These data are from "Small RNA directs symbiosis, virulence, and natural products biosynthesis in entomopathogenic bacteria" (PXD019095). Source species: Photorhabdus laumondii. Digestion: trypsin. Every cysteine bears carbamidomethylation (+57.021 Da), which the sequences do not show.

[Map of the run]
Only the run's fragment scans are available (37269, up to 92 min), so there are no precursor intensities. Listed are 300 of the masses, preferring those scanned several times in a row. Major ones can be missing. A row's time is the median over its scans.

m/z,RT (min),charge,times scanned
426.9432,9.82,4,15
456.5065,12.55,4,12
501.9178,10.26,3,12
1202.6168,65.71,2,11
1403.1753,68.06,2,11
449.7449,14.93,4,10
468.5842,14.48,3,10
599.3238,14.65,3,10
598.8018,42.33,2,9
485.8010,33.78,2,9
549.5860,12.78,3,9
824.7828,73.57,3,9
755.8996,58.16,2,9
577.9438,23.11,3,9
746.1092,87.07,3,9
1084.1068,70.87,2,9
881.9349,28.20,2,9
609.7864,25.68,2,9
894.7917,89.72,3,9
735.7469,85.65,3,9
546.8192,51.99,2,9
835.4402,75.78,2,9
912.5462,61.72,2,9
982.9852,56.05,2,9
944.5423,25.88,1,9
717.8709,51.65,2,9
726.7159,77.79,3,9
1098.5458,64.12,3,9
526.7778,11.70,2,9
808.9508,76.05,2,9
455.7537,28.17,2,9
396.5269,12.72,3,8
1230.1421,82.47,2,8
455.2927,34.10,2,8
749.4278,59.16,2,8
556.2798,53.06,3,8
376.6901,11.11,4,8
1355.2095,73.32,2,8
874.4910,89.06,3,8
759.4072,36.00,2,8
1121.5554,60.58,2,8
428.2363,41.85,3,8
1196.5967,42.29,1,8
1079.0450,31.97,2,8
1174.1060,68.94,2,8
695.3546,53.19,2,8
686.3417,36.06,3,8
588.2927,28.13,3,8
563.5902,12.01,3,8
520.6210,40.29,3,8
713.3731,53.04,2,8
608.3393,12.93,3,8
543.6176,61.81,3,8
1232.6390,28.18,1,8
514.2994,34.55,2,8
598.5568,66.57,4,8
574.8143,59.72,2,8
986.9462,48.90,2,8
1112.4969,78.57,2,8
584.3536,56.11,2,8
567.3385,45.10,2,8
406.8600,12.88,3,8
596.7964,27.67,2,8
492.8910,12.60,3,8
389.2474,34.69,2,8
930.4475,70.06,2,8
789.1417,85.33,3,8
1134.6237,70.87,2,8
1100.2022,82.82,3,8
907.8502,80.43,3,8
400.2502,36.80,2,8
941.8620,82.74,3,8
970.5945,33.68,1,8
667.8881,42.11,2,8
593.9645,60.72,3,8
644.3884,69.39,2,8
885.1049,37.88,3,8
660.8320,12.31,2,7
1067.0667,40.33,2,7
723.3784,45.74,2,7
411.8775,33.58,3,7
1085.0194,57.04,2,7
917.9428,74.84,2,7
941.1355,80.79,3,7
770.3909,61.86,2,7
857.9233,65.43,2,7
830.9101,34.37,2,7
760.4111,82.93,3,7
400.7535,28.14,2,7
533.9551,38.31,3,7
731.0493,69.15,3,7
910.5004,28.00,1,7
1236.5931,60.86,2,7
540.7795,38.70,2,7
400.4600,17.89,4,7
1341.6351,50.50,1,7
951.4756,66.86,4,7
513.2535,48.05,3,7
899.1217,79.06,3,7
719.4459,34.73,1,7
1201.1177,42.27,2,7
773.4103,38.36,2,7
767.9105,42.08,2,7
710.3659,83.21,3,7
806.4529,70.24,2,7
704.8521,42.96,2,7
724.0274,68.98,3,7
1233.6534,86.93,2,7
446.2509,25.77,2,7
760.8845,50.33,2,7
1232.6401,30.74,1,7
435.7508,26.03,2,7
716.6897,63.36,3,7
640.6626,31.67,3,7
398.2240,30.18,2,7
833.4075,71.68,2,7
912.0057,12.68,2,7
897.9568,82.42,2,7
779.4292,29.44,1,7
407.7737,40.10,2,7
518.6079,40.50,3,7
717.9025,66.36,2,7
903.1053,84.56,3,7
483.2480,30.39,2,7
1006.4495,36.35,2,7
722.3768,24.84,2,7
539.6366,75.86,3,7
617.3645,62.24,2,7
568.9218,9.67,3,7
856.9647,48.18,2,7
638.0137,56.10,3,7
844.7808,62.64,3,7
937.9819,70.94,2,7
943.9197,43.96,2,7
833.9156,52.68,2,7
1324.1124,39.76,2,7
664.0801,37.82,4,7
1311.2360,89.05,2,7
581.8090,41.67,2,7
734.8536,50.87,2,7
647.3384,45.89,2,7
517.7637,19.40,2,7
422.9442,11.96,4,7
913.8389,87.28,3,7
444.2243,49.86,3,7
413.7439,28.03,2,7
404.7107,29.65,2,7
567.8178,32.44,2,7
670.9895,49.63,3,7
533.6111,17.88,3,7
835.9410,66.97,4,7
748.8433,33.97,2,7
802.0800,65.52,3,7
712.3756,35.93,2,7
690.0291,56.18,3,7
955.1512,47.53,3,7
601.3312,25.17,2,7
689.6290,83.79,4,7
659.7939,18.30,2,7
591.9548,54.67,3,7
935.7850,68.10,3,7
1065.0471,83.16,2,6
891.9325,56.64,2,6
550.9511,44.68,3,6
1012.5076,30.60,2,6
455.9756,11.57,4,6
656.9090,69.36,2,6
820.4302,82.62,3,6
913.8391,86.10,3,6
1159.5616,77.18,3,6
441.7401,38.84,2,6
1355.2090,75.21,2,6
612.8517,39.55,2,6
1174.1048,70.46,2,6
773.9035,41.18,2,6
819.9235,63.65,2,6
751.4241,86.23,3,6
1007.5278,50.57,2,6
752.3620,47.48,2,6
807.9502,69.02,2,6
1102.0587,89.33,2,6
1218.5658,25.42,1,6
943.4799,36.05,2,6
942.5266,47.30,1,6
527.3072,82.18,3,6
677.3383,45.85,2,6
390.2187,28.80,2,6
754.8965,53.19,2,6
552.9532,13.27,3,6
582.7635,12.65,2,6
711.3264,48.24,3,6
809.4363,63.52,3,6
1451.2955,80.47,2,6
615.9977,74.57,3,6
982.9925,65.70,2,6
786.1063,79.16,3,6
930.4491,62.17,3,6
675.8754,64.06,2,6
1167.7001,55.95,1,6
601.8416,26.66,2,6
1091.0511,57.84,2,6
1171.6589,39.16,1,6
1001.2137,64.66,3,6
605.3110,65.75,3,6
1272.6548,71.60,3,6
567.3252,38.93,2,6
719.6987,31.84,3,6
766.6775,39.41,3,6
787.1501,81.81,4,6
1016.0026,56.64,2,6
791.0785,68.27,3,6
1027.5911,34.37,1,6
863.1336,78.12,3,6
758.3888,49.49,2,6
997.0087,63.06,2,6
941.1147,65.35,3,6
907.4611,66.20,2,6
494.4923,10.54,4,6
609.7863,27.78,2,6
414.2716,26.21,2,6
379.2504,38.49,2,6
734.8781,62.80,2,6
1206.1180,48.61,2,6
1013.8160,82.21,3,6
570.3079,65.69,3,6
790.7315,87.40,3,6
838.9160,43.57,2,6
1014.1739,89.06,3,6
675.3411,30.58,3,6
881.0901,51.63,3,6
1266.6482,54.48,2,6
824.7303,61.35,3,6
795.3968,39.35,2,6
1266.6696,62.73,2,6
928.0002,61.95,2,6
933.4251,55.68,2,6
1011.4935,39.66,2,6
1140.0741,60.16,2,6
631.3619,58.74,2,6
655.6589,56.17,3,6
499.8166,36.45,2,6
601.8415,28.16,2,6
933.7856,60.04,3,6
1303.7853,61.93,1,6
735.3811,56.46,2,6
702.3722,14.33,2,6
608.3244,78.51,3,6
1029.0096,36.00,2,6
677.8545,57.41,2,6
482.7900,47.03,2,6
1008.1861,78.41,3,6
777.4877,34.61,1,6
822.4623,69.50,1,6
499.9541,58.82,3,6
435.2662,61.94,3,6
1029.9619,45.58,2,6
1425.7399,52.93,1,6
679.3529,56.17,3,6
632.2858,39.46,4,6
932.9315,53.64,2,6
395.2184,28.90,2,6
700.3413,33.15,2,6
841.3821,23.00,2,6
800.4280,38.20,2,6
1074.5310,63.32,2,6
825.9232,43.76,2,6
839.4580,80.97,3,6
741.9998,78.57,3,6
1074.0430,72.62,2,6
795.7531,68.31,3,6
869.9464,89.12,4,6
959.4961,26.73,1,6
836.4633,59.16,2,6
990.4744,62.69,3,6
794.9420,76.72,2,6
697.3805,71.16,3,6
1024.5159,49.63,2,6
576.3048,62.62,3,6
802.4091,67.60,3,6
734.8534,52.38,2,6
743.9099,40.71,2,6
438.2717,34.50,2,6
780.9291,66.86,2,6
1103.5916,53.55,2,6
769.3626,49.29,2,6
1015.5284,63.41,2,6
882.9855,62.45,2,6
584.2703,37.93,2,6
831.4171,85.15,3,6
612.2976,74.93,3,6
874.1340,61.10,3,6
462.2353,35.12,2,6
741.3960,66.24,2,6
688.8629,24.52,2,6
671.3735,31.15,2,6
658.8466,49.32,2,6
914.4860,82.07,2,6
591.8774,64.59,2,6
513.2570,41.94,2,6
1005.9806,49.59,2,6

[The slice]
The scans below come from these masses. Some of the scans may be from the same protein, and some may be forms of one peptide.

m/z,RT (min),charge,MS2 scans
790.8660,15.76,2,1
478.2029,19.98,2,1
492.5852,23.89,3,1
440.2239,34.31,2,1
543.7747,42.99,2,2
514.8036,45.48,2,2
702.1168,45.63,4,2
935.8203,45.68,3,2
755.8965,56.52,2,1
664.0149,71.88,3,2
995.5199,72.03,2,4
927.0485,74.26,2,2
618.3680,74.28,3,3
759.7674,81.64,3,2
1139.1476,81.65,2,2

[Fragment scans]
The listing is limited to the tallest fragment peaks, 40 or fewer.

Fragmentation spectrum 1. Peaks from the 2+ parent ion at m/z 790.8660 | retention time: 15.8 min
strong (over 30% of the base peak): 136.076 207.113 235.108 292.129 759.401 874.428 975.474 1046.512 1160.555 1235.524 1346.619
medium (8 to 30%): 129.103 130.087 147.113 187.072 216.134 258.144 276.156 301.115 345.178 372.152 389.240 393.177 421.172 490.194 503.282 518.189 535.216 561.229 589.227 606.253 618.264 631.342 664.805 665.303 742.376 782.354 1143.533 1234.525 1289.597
Labelled peaks: 129.103 -> y1-H2O, 130.087 -> y1-NH3, 136.076 -> immonium Y, 147.113 -> y1, 187.072 -> internal-GE, 207.113 -> a2, 235.108 -> b2, 258.144 -> y2-H2O, 276.156 -> y2, 292.129 -> b3, 301.115 -> internal-GEN, 372.152 -> internal-DQQ, 389.240 -> y3, 393.177 -> a4, 421.172 -> b4, 503.282 -> y4, 518.189 -> b5-NH3, 535.216 -> b5, 589.227 -> b6-NH3, 606.253 -> b6, 631.342 -> y5, 664.805 -> y12-H2O++, 665.303 -> y12-NH3++, 742.376 -> y6-NH3, 759.401 -> y6, 782.354 -> precursor-NH3++, 874.428 -> y7, 975.474 -> y8, 1046.512 -> y9, 1143.533 -> y10-NH3, 1160.555 -> y10, 1289.597 -> y11, 1346.619 -> y12
Interpretation: YAGENATDQQNLEK
Match probability: 99%
From: dITP/XTP pyrophosphatase (plu1177, Q7N7H2)

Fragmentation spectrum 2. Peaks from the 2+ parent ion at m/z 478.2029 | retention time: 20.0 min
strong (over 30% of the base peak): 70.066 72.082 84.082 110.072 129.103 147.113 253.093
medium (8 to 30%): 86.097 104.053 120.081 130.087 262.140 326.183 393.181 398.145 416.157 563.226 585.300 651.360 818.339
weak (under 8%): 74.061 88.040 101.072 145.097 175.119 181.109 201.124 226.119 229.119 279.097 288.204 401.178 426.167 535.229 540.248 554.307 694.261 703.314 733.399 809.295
Labelled peaks: 84.082 -> immonium K-NH3, 88.040 -> immonium D, 104.053 -> immonium M, 110.072 -> immonium H, 120.081 -> immonium F, 129.103 -> y1-H2O, 130.087 -> y1-NH3, 147.113 -> y1, 253.093 -> b2, 262.140 -> y2, 279.097 -> internal-DY, 393.181 -> y3, 398.145 -> b3-H2O, 416.157 -> b3, 426.167 -> internal-DYF, 535.229 -> a4, 540.248 -> y4, 563.226 -> b4, 694.261 -> b5, 703.314 -> y5, 809.295 -> b6, 818.339 -> y6
Interpretation: HDYFMDK
Match probability: 99%
From: Succinylornithine transaminase (astC, Q7N2G7)

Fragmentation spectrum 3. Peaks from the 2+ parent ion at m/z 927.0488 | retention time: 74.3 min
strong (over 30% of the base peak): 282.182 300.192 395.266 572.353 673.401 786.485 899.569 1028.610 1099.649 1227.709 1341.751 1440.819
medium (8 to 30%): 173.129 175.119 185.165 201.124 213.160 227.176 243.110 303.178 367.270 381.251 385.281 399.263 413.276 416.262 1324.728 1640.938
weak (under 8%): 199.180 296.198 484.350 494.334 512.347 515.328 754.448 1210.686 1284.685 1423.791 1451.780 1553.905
Labelled peaks: 173.129 -> internal-LS-CO, 175.119 -> y1, 185.165 -> a2, 199.180 -> internal-LL-CO, 201.124 -> internal-LS, 213.160 -> b2, 227.176 -> internal-LL, 243.110 -> internal-NQ, 282.182 -> b3-H2O, 300.192 -> b3, 303.178 -> y2, 385.281 -> a4, 395.266 -> b4-H2O, 413.276 -> b4, 416.262 -> y3, 484.350 -> a5, 494.334 -> b5-H2O, 512.347 -> b5, 515.328 -> y4, 572.353 -> y5, 673.401 -> y6, 754.448 -> b7, 786.485 -> y7, 899.569 -> y8, 1028.610 -> y9, 1099.649 -> y10, 1210.686 -> y11-NH3, 1227.709 -> y11, 1324.728 -> y12-NH3, 1341.751 -> y12, 1423.791 -> y13-NH3, 1440.819 -> y13, 1553.905 -> y14, 1640.938 -> y15
Interpretation: VLSIVNQAELLTGVLQR
Match probability: 99%
From: Succinylornithine transaminase (astC, Q7N2G7)

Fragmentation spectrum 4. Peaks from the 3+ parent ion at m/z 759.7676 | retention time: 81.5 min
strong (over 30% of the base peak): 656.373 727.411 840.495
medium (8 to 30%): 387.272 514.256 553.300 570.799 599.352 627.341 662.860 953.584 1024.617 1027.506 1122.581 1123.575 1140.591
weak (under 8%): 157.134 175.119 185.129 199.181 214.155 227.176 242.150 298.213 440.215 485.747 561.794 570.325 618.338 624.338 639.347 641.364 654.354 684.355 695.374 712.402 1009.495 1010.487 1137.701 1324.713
Labelled peaks: 157.134 -> internal-LA-CO, 175.119 -> y1, 185.129 -> internal-LA, 199.181 -> internal-LI-CO, 214.155 -> a2, 227.176 -> internal-LI, 242.150 -> b2, 298.213 -> internal-LIA, 387.272 -> y3, 440.215 -> b4-NH3, 553.300 -> b5-NH3, 570.325 -> b5, 599.352 -> y5, 624.338 -> b6-NH3, 639.347 -> y6-NH3, 641.364 -> b6, 656.373 -> y6, 695.374 -> b7-NH3, 712.402 -> b7, 727.411 -> y7, 840.495 -> y8, 953.584 -> y9, 1009.495 -> b10-H2O, 1010.487 -> b10-NH3, 1024.617 -> y10, 1027.506 -> b10, 1122.581 -> b11-H2O, 1123.575 -> b11-NH3, 1137.701 -> y11, 1140.591 -> b11, 1324.713 -> b13
Interpretation: QLTNLAAEEGLIALIAGPDVLR
Match probability: 99%
From: Succinylornithine transaminase (astC, Q7N2G7)

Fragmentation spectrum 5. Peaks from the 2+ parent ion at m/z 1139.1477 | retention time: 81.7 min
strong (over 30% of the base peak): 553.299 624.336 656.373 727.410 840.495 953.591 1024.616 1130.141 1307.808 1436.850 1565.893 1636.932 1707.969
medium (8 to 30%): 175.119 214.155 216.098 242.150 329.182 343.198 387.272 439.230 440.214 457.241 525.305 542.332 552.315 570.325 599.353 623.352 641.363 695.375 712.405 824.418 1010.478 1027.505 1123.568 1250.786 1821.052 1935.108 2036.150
Same neutral mass as scan 4, in a different charge state and at about the same time. The peaks in common include that scan's b10, y1, y3, y5, y6, y7, y8 and y10.
Labelled peaks: 175.119 -> y1, 214.155 -> a2, 216.098 -> internal-TN, 242.150 -> b2, 329.182 -> internal-LTN, 343.198 -> b3, 387.272 -> y3, 439.230 -> b4-H2O, 440.214 -> b4-NH3, 457.241 -> b4, 542.332 -> a5, 552.315 -> b5-H2O, 553.299 -> b5-NH3, 570.325 -> b5, 599.353 -> y5, 623.352 -> b6-H2O, 624.336 -> b6-NH3, 641.363 -> b6, 656.373 -> y6, 695.375 -> b7-NH3, 712.405 -> b7, 727.410 -> y7, 824.418 -> b8-NH3, 840.495 -> y8, 1010.478 -> b10-NH3, 1024.616 -> y10, 1027.505 -> b10, 1123.568 -> b11-NH3, 1130.141 -> precursor-H2O++, 1250.786 -> y12, 1307.808 -> y13, 1436.850 -> y14, 1565.893 -> y15, 1636.932 -> y16, 1707.969 -> y17, 1821.052 -> y18, 1935.108 -> y19, 2036.150 -> y20
Interpretation: QLTNLAAEEGLIALIAGPDVLR
Match probability: 99%
From: Succinylornithine transaminase (astC, Q7N2G7)

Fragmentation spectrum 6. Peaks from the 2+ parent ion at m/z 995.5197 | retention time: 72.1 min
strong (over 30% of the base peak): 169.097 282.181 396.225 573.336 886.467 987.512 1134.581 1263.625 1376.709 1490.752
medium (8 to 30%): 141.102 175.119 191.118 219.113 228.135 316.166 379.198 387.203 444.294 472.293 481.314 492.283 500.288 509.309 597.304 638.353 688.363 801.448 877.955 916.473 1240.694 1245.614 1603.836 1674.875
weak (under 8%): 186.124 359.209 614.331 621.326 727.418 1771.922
Labelled peaks: 141.102 -> internal-AP-CO, 169.097 -> internal-AP, 175.119 -> y1, 191.118 -> a2, 219.113 -> b2, 228.135 -> internal-LN, 282.181 -> internal-PAL, 316.166 -> b3, 359.209 -> a4, 387.203 -> b4, 396.225 -> internal-PALN, 444.294 -> y4, 472.293 -> a5, 500.288 -> b5, 509.309 -> internal-PALNI, 573.336 -> y5, 597.304 -> b6-NH3, 614.331 -> b6, 638.353 -> internal-PALNIE, 688.363 -> y6, 727.418 -> b7, 801.448 -> y7, 877.955 -> y16-NH3++, 886.467 -> y16++, 916.473 -> y8, 987.512 -> y9, 1134.581 -> y10, 1245.614 -> y11-H2O, 1263.625 -> y11, 1376.709 -> y12, 1490.752 -> y13, 1603.836 -> y14, 1674.875 -> y15, 1771.922 -> y16
Interpretation: FAPALNIEFADIDEGLVR
Match probability: 99%
From: Succinylornithine transaminase (astC, Q7N2G7)

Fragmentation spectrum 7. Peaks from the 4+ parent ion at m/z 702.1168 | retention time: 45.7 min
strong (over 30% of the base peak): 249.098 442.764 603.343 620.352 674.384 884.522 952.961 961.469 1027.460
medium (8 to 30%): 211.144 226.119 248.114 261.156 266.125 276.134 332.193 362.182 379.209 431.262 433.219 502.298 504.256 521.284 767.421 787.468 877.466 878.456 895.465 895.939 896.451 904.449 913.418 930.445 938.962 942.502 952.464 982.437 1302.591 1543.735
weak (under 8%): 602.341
Labelled peaks: 211.144 -> internal-PL, 226.119 -> internal-QP, 248.114 -> b2-H2O, 249.098 -> b2-NH3, 261.156 -> y2, 266.125 -> b2, 276.134 -> internal-FQ, 332.193 -> y3, 362.182 -> b3-NH3, 379.209 -> b3, 431.262 -> y4, 433.219 -> b4-NH3, 442.764 -> y9++, 502.298 -> y5, 504.256 -> b5-NH3, 521.284 -> b5, 602.341 -> b6-H2O, 603.343 -> y6, 620.352 -> b6, 674.384 -> y7, 767.421 -> b7, 787.468 -> y8, 877.466 -> b8-H2O, 878.456 -> b8-NH3, 884.522 -> y9, 895.939 -> b18-NH3++, 896.451 -> b18-NH3++ 13C, 904.449 -> b18++, 952.464 -> b19-H2O++, 952.961 -> b19-NH3++, 961.469 -> b19++
Interpretation: QHIAAVFQPGTHGTTFGGNPLATAVANK
Match probability: 99%
From: Succinylornithine transaminase (astC, Q7N2G7)

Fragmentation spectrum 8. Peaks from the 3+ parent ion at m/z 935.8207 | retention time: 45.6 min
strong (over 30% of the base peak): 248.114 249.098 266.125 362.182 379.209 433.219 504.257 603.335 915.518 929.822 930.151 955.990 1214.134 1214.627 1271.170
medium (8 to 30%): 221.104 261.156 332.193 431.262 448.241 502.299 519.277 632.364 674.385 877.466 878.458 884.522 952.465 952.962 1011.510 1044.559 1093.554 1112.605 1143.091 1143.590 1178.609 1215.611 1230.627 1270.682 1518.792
The same neutral mass as scan 7, in a different charge state and at about the same time. Recurring here: scan 7's b2, b3, y2, y3, y4, y5, y7 and y9.
Labelled peaks: 248.114 -> b2-H2O, 249.098 -> b2-NH3, 261.156 -> y2, 266.125 -> b2, 332.193 -> y3, 362.182 -> b3-NH3, 379.209 -> b3, 431.262 -> y4, 433.219 -> b4-NH3, 448.241 -> b8++, 502.299 -> y5, 504.257 -> b5-NH3, 674.385 -> y7, 877.466 -> b8-H2O, 878.458 -> b8-NH3, 884.522 -> y9, 929.822 -> precursor-H2O+++, 930.151 -> precursor-NH3+++, 952.465 -> b19-H2O++, 952.962 -> b19-NH3++, 955.990 -> y20++, 1011.510 -> y21-NH3++, 1093.554 -> y22++, 1112.605 -> y12, 1143.091 -> y23++, 1143.590 -> y23++ 13C, 1178.609 -> y24++, 1214.134 -> y25++, 1214.627 -> y25++ 13C, 1518.792 -> y16
Interpretation: QHIAAVFQPGTHGTTFGGNPLATAVANK
Match probability: 99%
From: Succinylornithine transaminase (astC, Q7N2G7)

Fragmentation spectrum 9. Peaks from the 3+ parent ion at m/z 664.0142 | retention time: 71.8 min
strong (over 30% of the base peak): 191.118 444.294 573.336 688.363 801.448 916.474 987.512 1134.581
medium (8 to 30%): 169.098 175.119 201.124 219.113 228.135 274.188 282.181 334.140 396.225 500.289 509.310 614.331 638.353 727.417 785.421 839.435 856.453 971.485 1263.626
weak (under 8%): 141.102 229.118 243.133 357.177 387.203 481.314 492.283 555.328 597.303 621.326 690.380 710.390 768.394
The same neutral mass as scan 6, at another charge and at about the same time. The peaks in common include scan 6's y4, y5, y6, y7, y8, y9, y10 and y11.
Labelled peaks: 141.102 -> internal-AP-CO, 169.098 -> internal-AP, 175.119 -> y1, 191.118 -> a2, 201.124 -> internal-DI-CO, 219.113 -> b2, 228.135 -> internal-LN, 229.118 -> internal-DI, 243.133 -> internal-IE, 274.188 -> y2, 282.181 -> internal-PAL, 334.140 -> internal-FAD, 357.177 -> internal-NIE, 387.203 -> b4, 396.225 -> internal-PALN, 444.294 -> y4, 500.289 -> b5, 509.310 -> internal-PALNI, 555.328 -> y5-H2O, 573.336 -> y5, 597.303 -> b6-NH3, 614.331 -> b6, 638.353 -> internal-PALNIE, 688.363 -> y6, 710.390 -> b7-NH3, 727.417 -> b7, 801.448 -> y7, 839.435 -> b8-NH3, 856.453 -> b8, 916.474 -> y8, 987.512 -> y9, 1134.581 -> y10, 1263.626 -> y11
Interpretation: FAPALNIEFADIDEGLVR
Match probability: 99%
From: Succinylornithine transaminase (astC, Q7N2G7)

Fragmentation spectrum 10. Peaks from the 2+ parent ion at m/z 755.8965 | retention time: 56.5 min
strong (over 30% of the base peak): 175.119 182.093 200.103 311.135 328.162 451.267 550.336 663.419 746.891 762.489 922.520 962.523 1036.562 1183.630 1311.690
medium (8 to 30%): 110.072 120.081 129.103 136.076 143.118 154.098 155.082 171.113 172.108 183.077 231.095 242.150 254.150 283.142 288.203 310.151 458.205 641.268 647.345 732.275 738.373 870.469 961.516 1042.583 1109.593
Labelled peaks: 120.081 -> immonium F, 136.076 -> immonium Y, 172.108 -> a2, 175.119 -> y1, 182.093 -> b2-H2O, 183.077 -> b2-NH3, 200.103 -> b2, 288.203 -> y2, 310.151 -> b3-H2O, 311.135 -> b3-NH3, 328.162 -> b3, 451.267 -> y3, 458.205 -> b4-NH3, 550.336 -> y4, 663.419 -> y5, 732.275 -> b6-NH3, 746.891 -> precursor-H2O++, 762.489 -> y6, 922.520 -> y7, 1036.562 -> y8, 1183.630 -> y9, 1311.690 -> y10
Interpretation: QAQFNCVLVYIR
Match probability: 99%
From: dITP/XTP pyrophosphatase (plu1177, Q7N7H2)

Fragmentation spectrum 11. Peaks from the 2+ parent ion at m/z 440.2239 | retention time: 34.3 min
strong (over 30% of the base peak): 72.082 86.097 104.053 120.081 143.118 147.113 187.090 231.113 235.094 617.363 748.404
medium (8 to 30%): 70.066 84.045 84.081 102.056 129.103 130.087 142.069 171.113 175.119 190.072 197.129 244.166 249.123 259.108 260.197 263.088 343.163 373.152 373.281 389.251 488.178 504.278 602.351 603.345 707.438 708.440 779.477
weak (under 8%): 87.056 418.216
Labelled peaks: 86.097 -> immonium L/I, 104.053 -> immonium M, 175.119 -> y1, 235.094 -> a2, 263.088 -> b2, 389.251 -> y3, 504.278 -> y4, 617.363 -> y5, 748.404 -> y6
Interpretation: MMLDTLR
Match probability: 90%
From: dITP/XTP pyrophosphatase (plu1177, Q7N7H2)

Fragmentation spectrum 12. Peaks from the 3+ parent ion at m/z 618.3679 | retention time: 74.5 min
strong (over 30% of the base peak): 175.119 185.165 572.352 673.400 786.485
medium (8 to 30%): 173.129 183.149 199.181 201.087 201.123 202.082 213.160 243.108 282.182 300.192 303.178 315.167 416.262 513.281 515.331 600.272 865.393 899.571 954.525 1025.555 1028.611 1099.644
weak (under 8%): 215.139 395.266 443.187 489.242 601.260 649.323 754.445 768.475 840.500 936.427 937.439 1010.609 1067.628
Same neutral mass as scan 3, in a different charge state and at about the same time. Shared peaks include that scan's y3, y4, y5, y6, y7, y8, y9 and y10.
Labelled peaks: 173.129 -> internal-LS-CO, 175.119 -> y1, 185.165 -> a2, 201.087 -> internal-AE, 201.123 -> internal-LS, 213.160 -> b2, 215.139 -> internal-LT, 243.108 -> internal-NQ, 282.182 -> b3-H2O, 300.192 -> b3, 303.178 -> y2, 395.266 -> b4-H2O, 416.262 -> y3, 443.187 -> internal-NQAE, 515.331 -> y4, 572.352 -> y5, 673.400 -> y6, 754.445 -> b7, 768.475 -> y7-H2O, 786.485 -> y7, 899.571 -> y8, 954.525 -> b9, 1010.609 -> y9-H2O, 1028.611 -> y9, 1099.644 -> y10
Interpretation: VLSIVNQAELLTGVLQR
Match probability: 99%
From: Succinylornithine transaminase (astC, Q7N2G7)

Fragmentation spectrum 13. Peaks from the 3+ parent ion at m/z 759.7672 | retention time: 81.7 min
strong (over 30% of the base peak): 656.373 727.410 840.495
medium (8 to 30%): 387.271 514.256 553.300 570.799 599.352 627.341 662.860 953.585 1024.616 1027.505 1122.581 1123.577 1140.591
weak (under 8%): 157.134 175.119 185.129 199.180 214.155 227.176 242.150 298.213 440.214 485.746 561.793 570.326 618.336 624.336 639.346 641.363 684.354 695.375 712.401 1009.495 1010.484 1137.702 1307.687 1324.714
The same neutral mass as scan 5, in a different charge state and at about the same time. Recurring here: that scan's b10, y1, y3, y5, y6, y7, y8 and y10.
Labelled peaks: 157.134 -> internal-LA-CO, 175.119 -> y1, 185.129 -> internal-LA, 199.180 -> internal-LI-CO, 214.155 -> a2, 227.176 -> internal-LI, 242.150 -> b2, 298.213 -> internal-LIA, 387.271 -> y3, 440.214 -> b4-NH3, 553.300 -> b5-NH3, 570.326 -> b5, 599.352 -> y5, 624.336 -> b6-NH3, 639.346 -> y6-NH3, 641.363 -> b6, 656.373 -> y6, 695.375 -> b7-NH3, 712.401 -> b7, 727.410 -> y7, 840.495 -> y8, 953.585 -> y9, 1009.495 -> b10-H2O, 1010.484 -> b10-NH3, 1024.616 -> y10, 1027.505 -> b10, 1122.581 -> b11-H2O, 1123.577 -> b11-H2O 13C, 1137.702 -> y11, 1140.591 -> b11, 1307.687 -> b13-NH3, 1324.714 -> b13
Interpretation: QLTNLAAEEGLIALIAGPDVLR
Match probability: 99%
From: Succinylornithine transaminase (astC, Q7N2G7)

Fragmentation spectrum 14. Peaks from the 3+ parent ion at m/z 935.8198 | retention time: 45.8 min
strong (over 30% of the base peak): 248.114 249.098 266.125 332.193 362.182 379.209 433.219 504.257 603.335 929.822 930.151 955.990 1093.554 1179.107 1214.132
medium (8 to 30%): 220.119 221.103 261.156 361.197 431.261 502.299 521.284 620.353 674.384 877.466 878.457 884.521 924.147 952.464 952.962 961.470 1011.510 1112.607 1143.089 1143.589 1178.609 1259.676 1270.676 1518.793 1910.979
Same neutral mass as scan 7, at another charge and at about the same time. Shared peaks include scan 7's b6, b19++, y2, y3, y4, y5, y7 and y9.
Labelled peaks: 248.114 -> b2-H2O, 249.098 -> b2-NH3, 261.156 -> y2, 266.125 -> b2, 332.193 -> y3, 361.197 -> b3-H2O, 362.182 -> b3-NH3, 379.209 -> b3, 431.261 -> y4, 433.219 -> b4-NH3, 502.299 -> y5, 504.257 -> b5-NH3, 521.284 -> b5, 620.353 -> b6, 674.384 -> y7, 877.466 -> b8-H2O, 878.457 -> b8-NH3, 884.521 -> y9, 929.822 -> precursor-H2O+++, 930.151 -> precursor-NH3+++, 952.464 -> b19-H2O++, 952.962 -> b19-NH3++, 955.990 -> y20++, 961.470 -> b19++, 1011.510 -> y21-NH3++, 1093.554 -> y22++, 1112.607 -> y12, 1143.089 -> y23++, 1143.589 -> y23++ 13C, 1178.609 -> y24++, 1179.107 -> y24++ 13C, 1214.132 -> y25++, 1259.676 -> y13, 1270.676 -> y26++, 1518.793 -> y16, 1910.979 -> y20
Interpretation: QHIAAVFQPGTHGTTFGGNPLATAVANK
Match probability: 99%
From: Succinylornithine transaminase (astC, Q7N2G7)

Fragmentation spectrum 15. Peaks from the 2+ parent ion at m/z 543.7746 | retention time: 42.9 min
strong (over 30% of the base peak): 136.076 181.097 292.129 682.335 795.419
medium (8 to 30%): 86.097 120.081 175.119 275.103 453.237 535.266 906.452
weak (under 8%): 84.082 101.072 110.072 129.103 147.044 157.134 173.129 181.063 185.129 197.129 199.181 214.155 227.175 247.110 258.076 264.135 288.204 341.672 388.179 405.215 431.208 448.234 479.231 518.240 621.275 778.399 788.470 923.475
Labelled peaks: 86.097 -> immonium L/I, 101.072 -> immonium Q, 120.081 -> immonium F, 136.076 -> immonium Y, 175.119 -> y1, 264.135 -> a2, 275.103 -> b2-NH3, 288.204 -> y2, 292.129 -> b2, 341.672 -> y5++, 405.215 -> b3, 431.208 -> y3-NH3, 448.234 -> y3, 453.237 -> y7-H2O++, 518.240 -> y4-NH3, 535.266 -> y4, 682.335 -> y5, 778.399 -> y6-NH3, 795.419 -> y6, 906.452 -> y7-NH3, 923.475 -> y7
Interpretation: YQIFSCLR
Match probability: 99%
From: Succinylornithine transaminase (astC, Q7N2G7)

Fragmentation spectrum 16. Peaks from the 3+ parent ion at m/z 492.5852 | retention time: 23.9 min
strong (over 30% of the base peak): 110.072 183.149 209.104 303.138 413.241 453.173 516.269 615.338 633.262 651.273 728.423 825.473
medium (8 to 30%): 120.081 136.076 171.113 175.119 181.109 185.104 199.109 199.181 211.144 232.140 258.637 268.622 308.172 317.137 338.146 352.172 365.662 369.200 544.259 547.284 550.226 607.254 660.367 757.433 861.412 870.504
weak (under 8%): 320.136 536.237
Labelled peaks: 110.072 -> immonium H, 120.081 -> immonium F, 171.113 -> internal-PT-CO, 175.119 -> y1, 181.109 -> a2, 183.149 -> internal-PL-CO, 185.104 -> y3++, 199.109 -> internal-PT, 209.104 -> b2, 211.144 -> internal-PL, 232.140 -> y2, 258.637 -> y4++, 308.172 -> y5++, 317.137 -> b6-H2O++, 320.136 -> b3-H2O, 338.146 -> b3, 352.172 -> y3-NH3, 365.662 -> b7-H2O++, 369.200 -> y3, 413.241 -> y7++, 453.173 -> b4, 516.269 -> y4, 550.226 -> b5, 615.338 -> y5, 633.262 -> b6-H2O, 651.273 -> b6, 728.423 -> y6, 825.473 -> y7, 861.412 -> b8
Interpretation: HAEDPTPLVFHGR
Match probability: 99%
From: dITP/XTP pyrophosphatase (plu1177, Q7N7H2)

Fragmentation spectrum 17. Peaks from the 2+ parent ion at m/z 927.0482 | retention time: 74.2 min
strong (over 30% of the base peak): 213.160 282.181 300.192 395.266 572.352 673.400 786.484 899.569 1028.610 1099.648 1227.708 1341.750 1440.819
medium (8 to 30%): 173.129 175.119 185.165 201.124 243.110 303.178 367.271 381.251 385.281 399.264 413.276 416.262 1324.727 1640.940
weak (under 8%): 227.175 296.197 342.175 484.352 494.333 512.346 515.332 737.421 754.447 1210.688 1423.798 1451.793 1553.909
Same neutral mass as scan 12, at another charge and at about the same time. Recurring here: that scan's y3, y4, y5, y6, y7, y8, y9 and y10.
Labelled peaks: 173.129 -> internal-LS-CO, 175.119 -> y1, 185.165 -> a2, 201.124 -> internal-LS, 213.160 -> b2, 227.175 -> internal-LL, 243.110 -> internal-NQ, 282.181 -> b3-H2O, 300.192 -> b3, 303.178 -> y2, 342.175 -> internal-VNQ, 385.281 -> a4, 395.266 -> b4-H2O, 413.276 -> b4, 416.262 -> y3, 484.352 -> a5, 494.333 -> b5-H2O, 512.346 -> b5, 515.332 -> y4, 572.352 -> y5, 673.400 -> y6, 737.421 -> b7-NH3, 754.447 -> b7, 786.484 -> y7, 899.569 -> y8, 1028.610 -> y9, 1099.648 -> y10, 1210.688 -> y11-NH3, 1227.708 -> y11, 1324.727 -> y12-NH3, 1341.750 -> y12, 1423.798 -> y13-NH3, 1440.819 -> y13, 1553.909 -> y14, 1640.940 -> y15
Interpretation: VLSIVNQAELLTGVLQR
Match probability: 99%
From: Succinylornithine transaminase (astC, Q7N2G7)

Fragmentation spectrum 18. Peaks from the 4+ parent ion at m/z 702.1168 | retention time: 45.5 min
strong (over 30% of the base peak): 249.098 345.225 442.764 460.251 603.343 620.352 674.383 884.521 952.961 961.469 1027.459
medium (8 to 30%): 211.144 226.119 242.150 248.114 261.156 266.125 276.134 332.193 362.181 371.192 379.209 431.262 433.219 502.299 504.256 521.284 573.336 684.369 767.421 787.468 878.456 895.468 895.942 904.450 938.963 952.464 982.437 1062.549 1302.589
Same precursor as scan 7 and at about the same time. The peaks in common include scan 7's y3, y4, y5, y6, y7, y8, y9 and y9++.
Labelled peaks: 211.144 -> internal-PL, 226.119 -> internal-QP, 242.150 -> internal-AAV, 248.114 -> b2-H2O, 249.098 -> b2-NH3, 261.156 -> y2, 266.125 -> b2, 276.134 -> internal-FQ, 332.193 -> y3, 362.181 -> b3-NH3, 379.209 -> b3, 431.262 -> y4, 433.219 -> b4-NH3, 442.764 -> y9++, 502.299 -> y5, 504.256 -> b5-NH3, 521.284 -> b5, 603.343 -> y6, 620.352 -> b6, 674.383 -> y7, 767.421 -> b7, 787.468 -> y8, 878.456 -> b8-NH3, 884.521 -> y9, 895.942 -> b18-NH3++, 904.450 -> b18++, 952.464 -> b19-H2O++, 952.961 -> b19-NH3++, 961.469 -> b19++
Interpretation: QHIAAVFQPGTHGTTFGGNPLATAVANK
Match probability: 99%
From: Succinylornithine transaminase (astC, Q7N2G7)

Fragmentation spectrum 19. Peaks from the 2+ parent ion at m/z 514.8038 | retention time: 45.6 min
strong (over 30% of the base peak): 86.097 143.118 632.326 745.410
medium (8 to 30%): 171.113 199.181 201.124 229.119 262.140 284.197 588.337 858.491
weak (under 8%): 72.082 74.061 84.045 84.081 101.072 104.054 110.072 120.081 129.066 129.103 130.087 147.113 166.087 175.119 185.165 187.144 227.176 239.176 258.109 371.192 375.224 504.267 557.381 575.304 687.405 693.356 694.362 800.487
Labelled peaks: 84.045 -> immonium E-H2O, 84.081 -> immonium K-NH3, 86.097 -> immonium L/I, 101.072 -> internal-GA-CO, 129.066 -> internal-GA, 129.103 -> y1-H2O, 130.087 -> y1-NH3, 143.118 -> a2, 147.113 -> y1, 171.113 -> b2, 199.181 -> internal-LL-CO, 201.124 -> internal-LD-CO, 227.176 -> internal-LL, 229.119 -> internal-LD, 258.109 -> internal-GAE, 262.140 -> y2, 284.197 -> b3, 371.192 -> internal-LGAE, 375.224 -> y3, 504.267 -> y4, 575.304 -> y5, 632.326 -> y6, 745.410 -> y7, 858.491 -> y8
Interpretation: GLLLGAELDK
Match probability: 99%
From: Succinylornithine transaminase (astC, Q7N2G7)

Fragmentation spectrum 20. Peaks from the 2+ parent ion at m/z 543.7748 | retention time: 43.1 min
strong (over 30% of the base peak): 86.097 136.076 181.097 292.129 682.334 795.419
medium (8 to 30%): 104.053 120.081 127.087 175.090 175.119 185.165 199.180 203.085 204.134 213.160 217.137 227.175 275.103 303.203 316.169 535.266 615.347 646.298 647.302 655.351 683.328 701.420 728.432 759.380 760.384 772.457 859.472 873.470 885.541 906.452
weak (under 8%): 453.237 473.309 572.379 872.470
The same precursor as scan 15 and at about the same time. The peaks in common include scan 15's b2, y1, y4, y5 and y6.
Labelled peaks: 86.097 -> immonium L/I, 120.081 -> immonium F, 136.076 -> immonium Y, 175.119 -> y1, 275.103 -> b2-NH3, 292.129 -> b2, 453.237 -> y7-H2O++, 535.266 -> y4, 682.334 -> y5, 683.328 -> y5 13C, 795.419 -> y6, 906.452 -> y7-NH3
Interpretation: YQIFSCLR
Match probability: 99%
From: Succinylornithine transaminase (astC, Q7N2G7)

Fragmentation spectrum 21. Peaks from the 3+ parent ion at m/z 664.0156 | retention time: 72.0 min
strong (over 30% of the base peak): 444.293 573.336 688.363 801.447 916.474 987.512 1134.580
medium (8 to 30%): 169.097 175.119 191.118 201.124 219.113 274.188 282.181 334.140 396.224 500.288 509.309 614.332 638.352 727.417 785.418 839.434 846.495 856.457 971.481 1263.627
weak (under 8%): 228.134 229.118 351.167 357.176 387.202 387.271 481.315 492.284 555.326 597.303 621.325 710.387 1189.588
The same neutral mass as scan 6, in a different charge state and at about the same time. Recurring here: that scan's y4, y5, y6, y7, y8, y9, y10 and y11.
Labelled peaks: 169.097 -> internal-AP, 175.119 -> y1, 191.118 -> a2, 201.124 -> internal-DI-CO, 219.113 -> b2, 228.134 -> internal-LN, 229.118 -> internal-DI, 274.188 -> y2, 282.181 -> internal-PAL, 334.140 -> internal-FAD, 357.176 -> internal-NIE, 387.202 -> b4, 387.271 -> y3, 396.224 -> internal-PALN, 444.293 -> y4, 500.288 -> b5, 509.309 -> internal-PALNI, 555.326 -> y5-H2O, 573.336 -> y5, 597.303 -> b6-NH3, 614.332 -> b6, 638.352 -> internal-PALNIE, 688.363 -> y6, 710.387 -> b7-NH3, 727.417 -> b7, 801.447 -> y7, 839.434 -> b8-NH3, 856.457 -> b8, 916.474 -> y8, 987.512 -> y9, 1134.580 -> y10, 1189.588 -> b11, 1263.627 -> y11
Interpretation: FAPALNIEFADIDEGLVR
Match probability: 99%
From: Succinylornithine transaminase (astC, Q7N2G7)

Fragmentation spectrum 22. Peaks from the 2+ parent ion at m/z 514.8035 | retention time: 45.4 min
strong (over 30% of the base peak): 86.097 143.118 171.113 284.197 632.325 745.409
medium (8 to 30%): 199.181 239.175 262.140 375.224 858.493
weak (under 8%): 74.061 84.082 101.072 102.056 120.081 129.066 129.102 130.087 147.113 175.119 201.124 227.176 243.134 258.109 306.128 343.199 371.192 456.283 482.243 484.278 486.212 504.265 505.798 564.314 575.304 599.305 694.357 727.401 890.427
Same precursor as scan 19 and at about the same time. Recurring here: that scan's y1, y2, y3, y4, y5, y6, y7 and y8.
Labelled peaks: 84.082 -> immonium K-NH3, 86.097 -> immonium L/I, 101.072 -> internal-GA-CO, 102.056 -> immonium E, 129.066 -> internal-GA, 129.102 -> y1-H2O, 130.087 -> y1-NH3, 143.118 -> a2, 147.113 -> y1, 171.113 -> b2, 199.181 -> internal-LL-CO, 227.176 -> internal-LL, 243.134 -> internal-EL, 258.109 -> internal-GAE, 262.140 -> y2, 284.197 -> b3, 371.192 -> internal-LGAE, 375.224 -> y3, 504.265 -> y4, 505.798 -> precursor-H2O++, 575.304 -> y5, 632.325 -> y6, 727.401 -> y7-H2O, 745.409 -> y7, 858.493 -> y8
Interpretation: GLLLGAELDK
Match probability: 99%
From: Succinylornithine transaminase (astC, Q7N2G7)

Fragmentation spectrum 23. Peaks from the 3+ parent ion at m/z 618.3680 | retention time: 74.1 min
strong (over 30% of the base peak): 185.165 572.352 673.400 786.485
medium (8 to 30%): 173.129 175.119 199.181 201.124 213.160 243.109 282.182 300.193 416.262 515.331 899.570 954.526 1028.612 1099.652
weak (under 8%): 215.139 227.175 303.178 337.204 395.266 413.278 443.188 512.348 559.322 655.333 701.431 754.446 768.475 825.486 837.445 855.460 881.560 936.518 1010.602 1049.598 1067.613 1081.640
Same precursor as scan 12 and at about the same time. The peaks in common include scan 12's y3, y4, y5, y6, y7, y8, y9 and y10.
Labelled peaks: 173.129 -> internal-LS-CO, 175.119 -> y1, 185.165 -> a2, 199.181 -> internal-LL-CO, 201.124 -> internal-LS, 213.160 -> b2, 215.139 -> internal-LT, 227.175 -> internal-LL, 243.109 -> internal-NQ, 282.182 -> b3-H2O, 300.193 -> b3, 303.178 -> y2, 337.204 -> y6++, 395.266 -> b4-H2O, 413.278 -> b4, 416.262 -> y3, 443.188 -> internal-NQAE, 512.348 -> b5, 515.331 -> y4, 572.352 -> y5, 673.400 -> y6, 754.446 -> b7, 768.475 -> y7-H2O, 786.485 -> y7, 825.486 -> b8, 881.560 -> y8-H2O, 899.570 -> y8, 936.518 -> b9-H2O, 954.526 -> b9, 1010.602 -> y9-H2O, 1028.612 -> y9, 1049.598 -> b10-H2O, 1067.613 -> b10, 1081.640 -> y10-H2O, 1099.652 -> y10
Interpretation: VLSIVNQAELLTGVLQR
Match probability: 99%
From: Succinylornithine transaminase (astC, Q7N2G7)

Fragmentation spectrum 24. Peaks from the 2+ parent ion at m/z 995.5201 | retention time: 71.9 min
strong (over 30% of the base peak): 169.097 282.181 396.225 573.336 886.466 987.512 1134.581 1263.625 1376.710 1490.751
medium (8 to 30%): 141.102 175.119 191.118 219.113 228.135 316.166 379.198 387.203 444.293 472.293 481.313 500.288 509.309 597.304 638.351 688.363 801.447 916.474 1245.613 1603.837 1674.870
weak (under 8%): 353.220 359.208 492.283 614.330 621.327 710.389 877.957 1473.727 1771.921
Same neutral mass as scan 21, in a different charge state and at about the same time. Recurring here: scan 21's y4, y5, y6, y7, y8, y9, y10 and y11.
Labelled peaks: 141.102 -> internal-AP-CO, 169.097 -> internal-AP, 175.119 -> y1, 191.118 -> a2, 219.113 -> b2, 228.135 -> internal-LN, 282.181 -> internal-PAL, 316.166 -> b3, 353.220 -> internal-APAL, 359.208 -> a4, 387.203 -> b4, 396.225 -> internal-PALN, 444.293 -> y4, 472.293 -> a5, 500.288 -> b5, 509.309 -> internal-PALNI, 573.336 -> y5, 597.304 -> b6-NH3, 614.330 -> b6, 638.351 -> internal-PALNIE, 688.363 -> y6, 710.389 -> b7-NH3, 801.447 -> y7, 877.957 -> y16-NH3++, 886.466 -> y16++, 916.474 -> y8, 987.512 -> y9, 1134.581 -> y10, 1245.613 -> y11-H2O, 1263.625 -> y11, 1376.710 -> y12, 1473.727 -> y13-NH3, 1490.751 -> y13, 1603.837 -> y14, 1674.870 -> y15, 1771.921 -> y16
Interpretation: FAPALNIEFADIDEGLVR
Match probability: 99%
From: Succinylornithine transaminase (astC, Q7N2G7)

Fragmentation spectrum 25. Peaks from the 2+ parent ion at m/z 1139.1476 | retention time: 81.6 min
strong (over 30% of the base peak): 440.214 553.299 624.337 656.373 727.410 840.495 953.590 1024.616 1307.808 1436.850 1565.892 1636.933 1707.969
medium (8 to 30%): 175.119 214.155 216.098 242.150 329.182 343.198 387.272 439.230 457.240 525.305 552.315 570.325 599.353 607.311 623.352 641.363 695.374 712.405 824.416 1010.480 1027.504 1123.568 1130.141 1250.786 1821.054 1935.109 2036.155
The same precursor as scan 5 and at about the same time. Recurring here: scan 5's y13, y14, y15, y16, y17, y18, y19 and y20.
Labelled peaks: 175.119 -> y1, 214.155 -> a2, 216.098 -> internal-TN, 242.150 -> b2, 329.182 -> internal-LTN, 343.198 -> b3, 387.272 -> y3, 439.230 -> b4-H2O, 440.214 -> b4-NH3, 457.240 -> b4, 552.315 -> b5-H2O, 553.299 -> b5-NH3, 570.325 -> b5, 599.353 -> y5, 623.352 -> b6-H2O, 624.337 -> b6-NH3, 641.363 -> b6, 656.373 -> y6, 695.374 -> b7-NH3, 712.405 -> b7, 727.410 -> y7, 824.416 -> b8-NH3, 840.495 -> y8, 1010.480 -> b10-NH3, 1024.616 -> y10, 1027.504 -> b10, 1123.568 -> b11-NH3, 1130.141 -> precursor-H2O++, 1250.786 -> y12, 1307.808 -> y13, 1436.850 -> y14, 1565.892 -> y15, 1636.933 -> y16, 1707.969 -> y17, 1821.054 -> y18, 1935.109 -> y19, 2036.155 -> y20
Interpretation: QLTNLAAEEGLIALIAGPDVLR
Match probability: 99%
From: Succinylornithine transaminase (astC, Q7N2G7)

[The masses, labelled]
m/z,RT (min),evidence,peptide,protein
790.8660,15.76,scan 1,YAGENATDQQNLEK,plu1177
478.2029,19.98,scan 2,HDYFMDK,astC
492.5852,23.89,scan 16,HAEDPTPLVFHGR,plu1177
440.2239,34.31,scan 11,MMLDTLR,plu1177
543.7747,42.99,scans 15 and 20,YQIFSCLR,astC
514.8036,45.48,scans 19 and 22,GLLLGAELDK,astC
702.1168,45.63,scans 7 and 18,QHIAAVFQPGTHGTTFGGNPLATAVANK,astC
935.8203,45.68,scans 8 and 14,QHIAAVFQPGTHGTTFGGNPLATAVANK,astC
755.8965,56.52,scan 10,QAQFNCVLVYIR,plu1177
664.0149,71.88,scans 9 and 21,FAPALNIEFADIDEGLVR,astC
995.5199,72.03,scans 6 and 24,FAPALNIEFADIDEGLVR,astC
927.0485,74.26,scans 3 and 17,VLSIVNQAELLTGVLQR,astC
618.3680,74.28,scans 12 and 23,VLSIVNQAELLTGVLQR,astC
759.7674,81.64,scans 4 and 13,QLTNLAAEEGLIALIAGPDVLR,astC
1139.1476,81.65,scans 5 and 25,QLTNLAAEEGLIALIAGPDVLR,astC

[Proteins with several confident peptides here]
- Scans 1, 10, 11 and 16: 4 peptides of dITP/XTP pyrophosphatase (plu1177, Q7N7H2). These scans cover residues 88-101, 115-139 and 189-195 of its 197 residues.
- Scans 2, 3, 4, 5, 6, 7, 8, 9, 12, 13, 14, 15, 17, 18, 19, 20, 21, 22, 23, 24 and 25: 7 peptides of Succinylornithine transaminase (astC, Q7N2G7). These scans cover residues 267-318, 326-333, 336-345 and 353-392 of its 402 residues.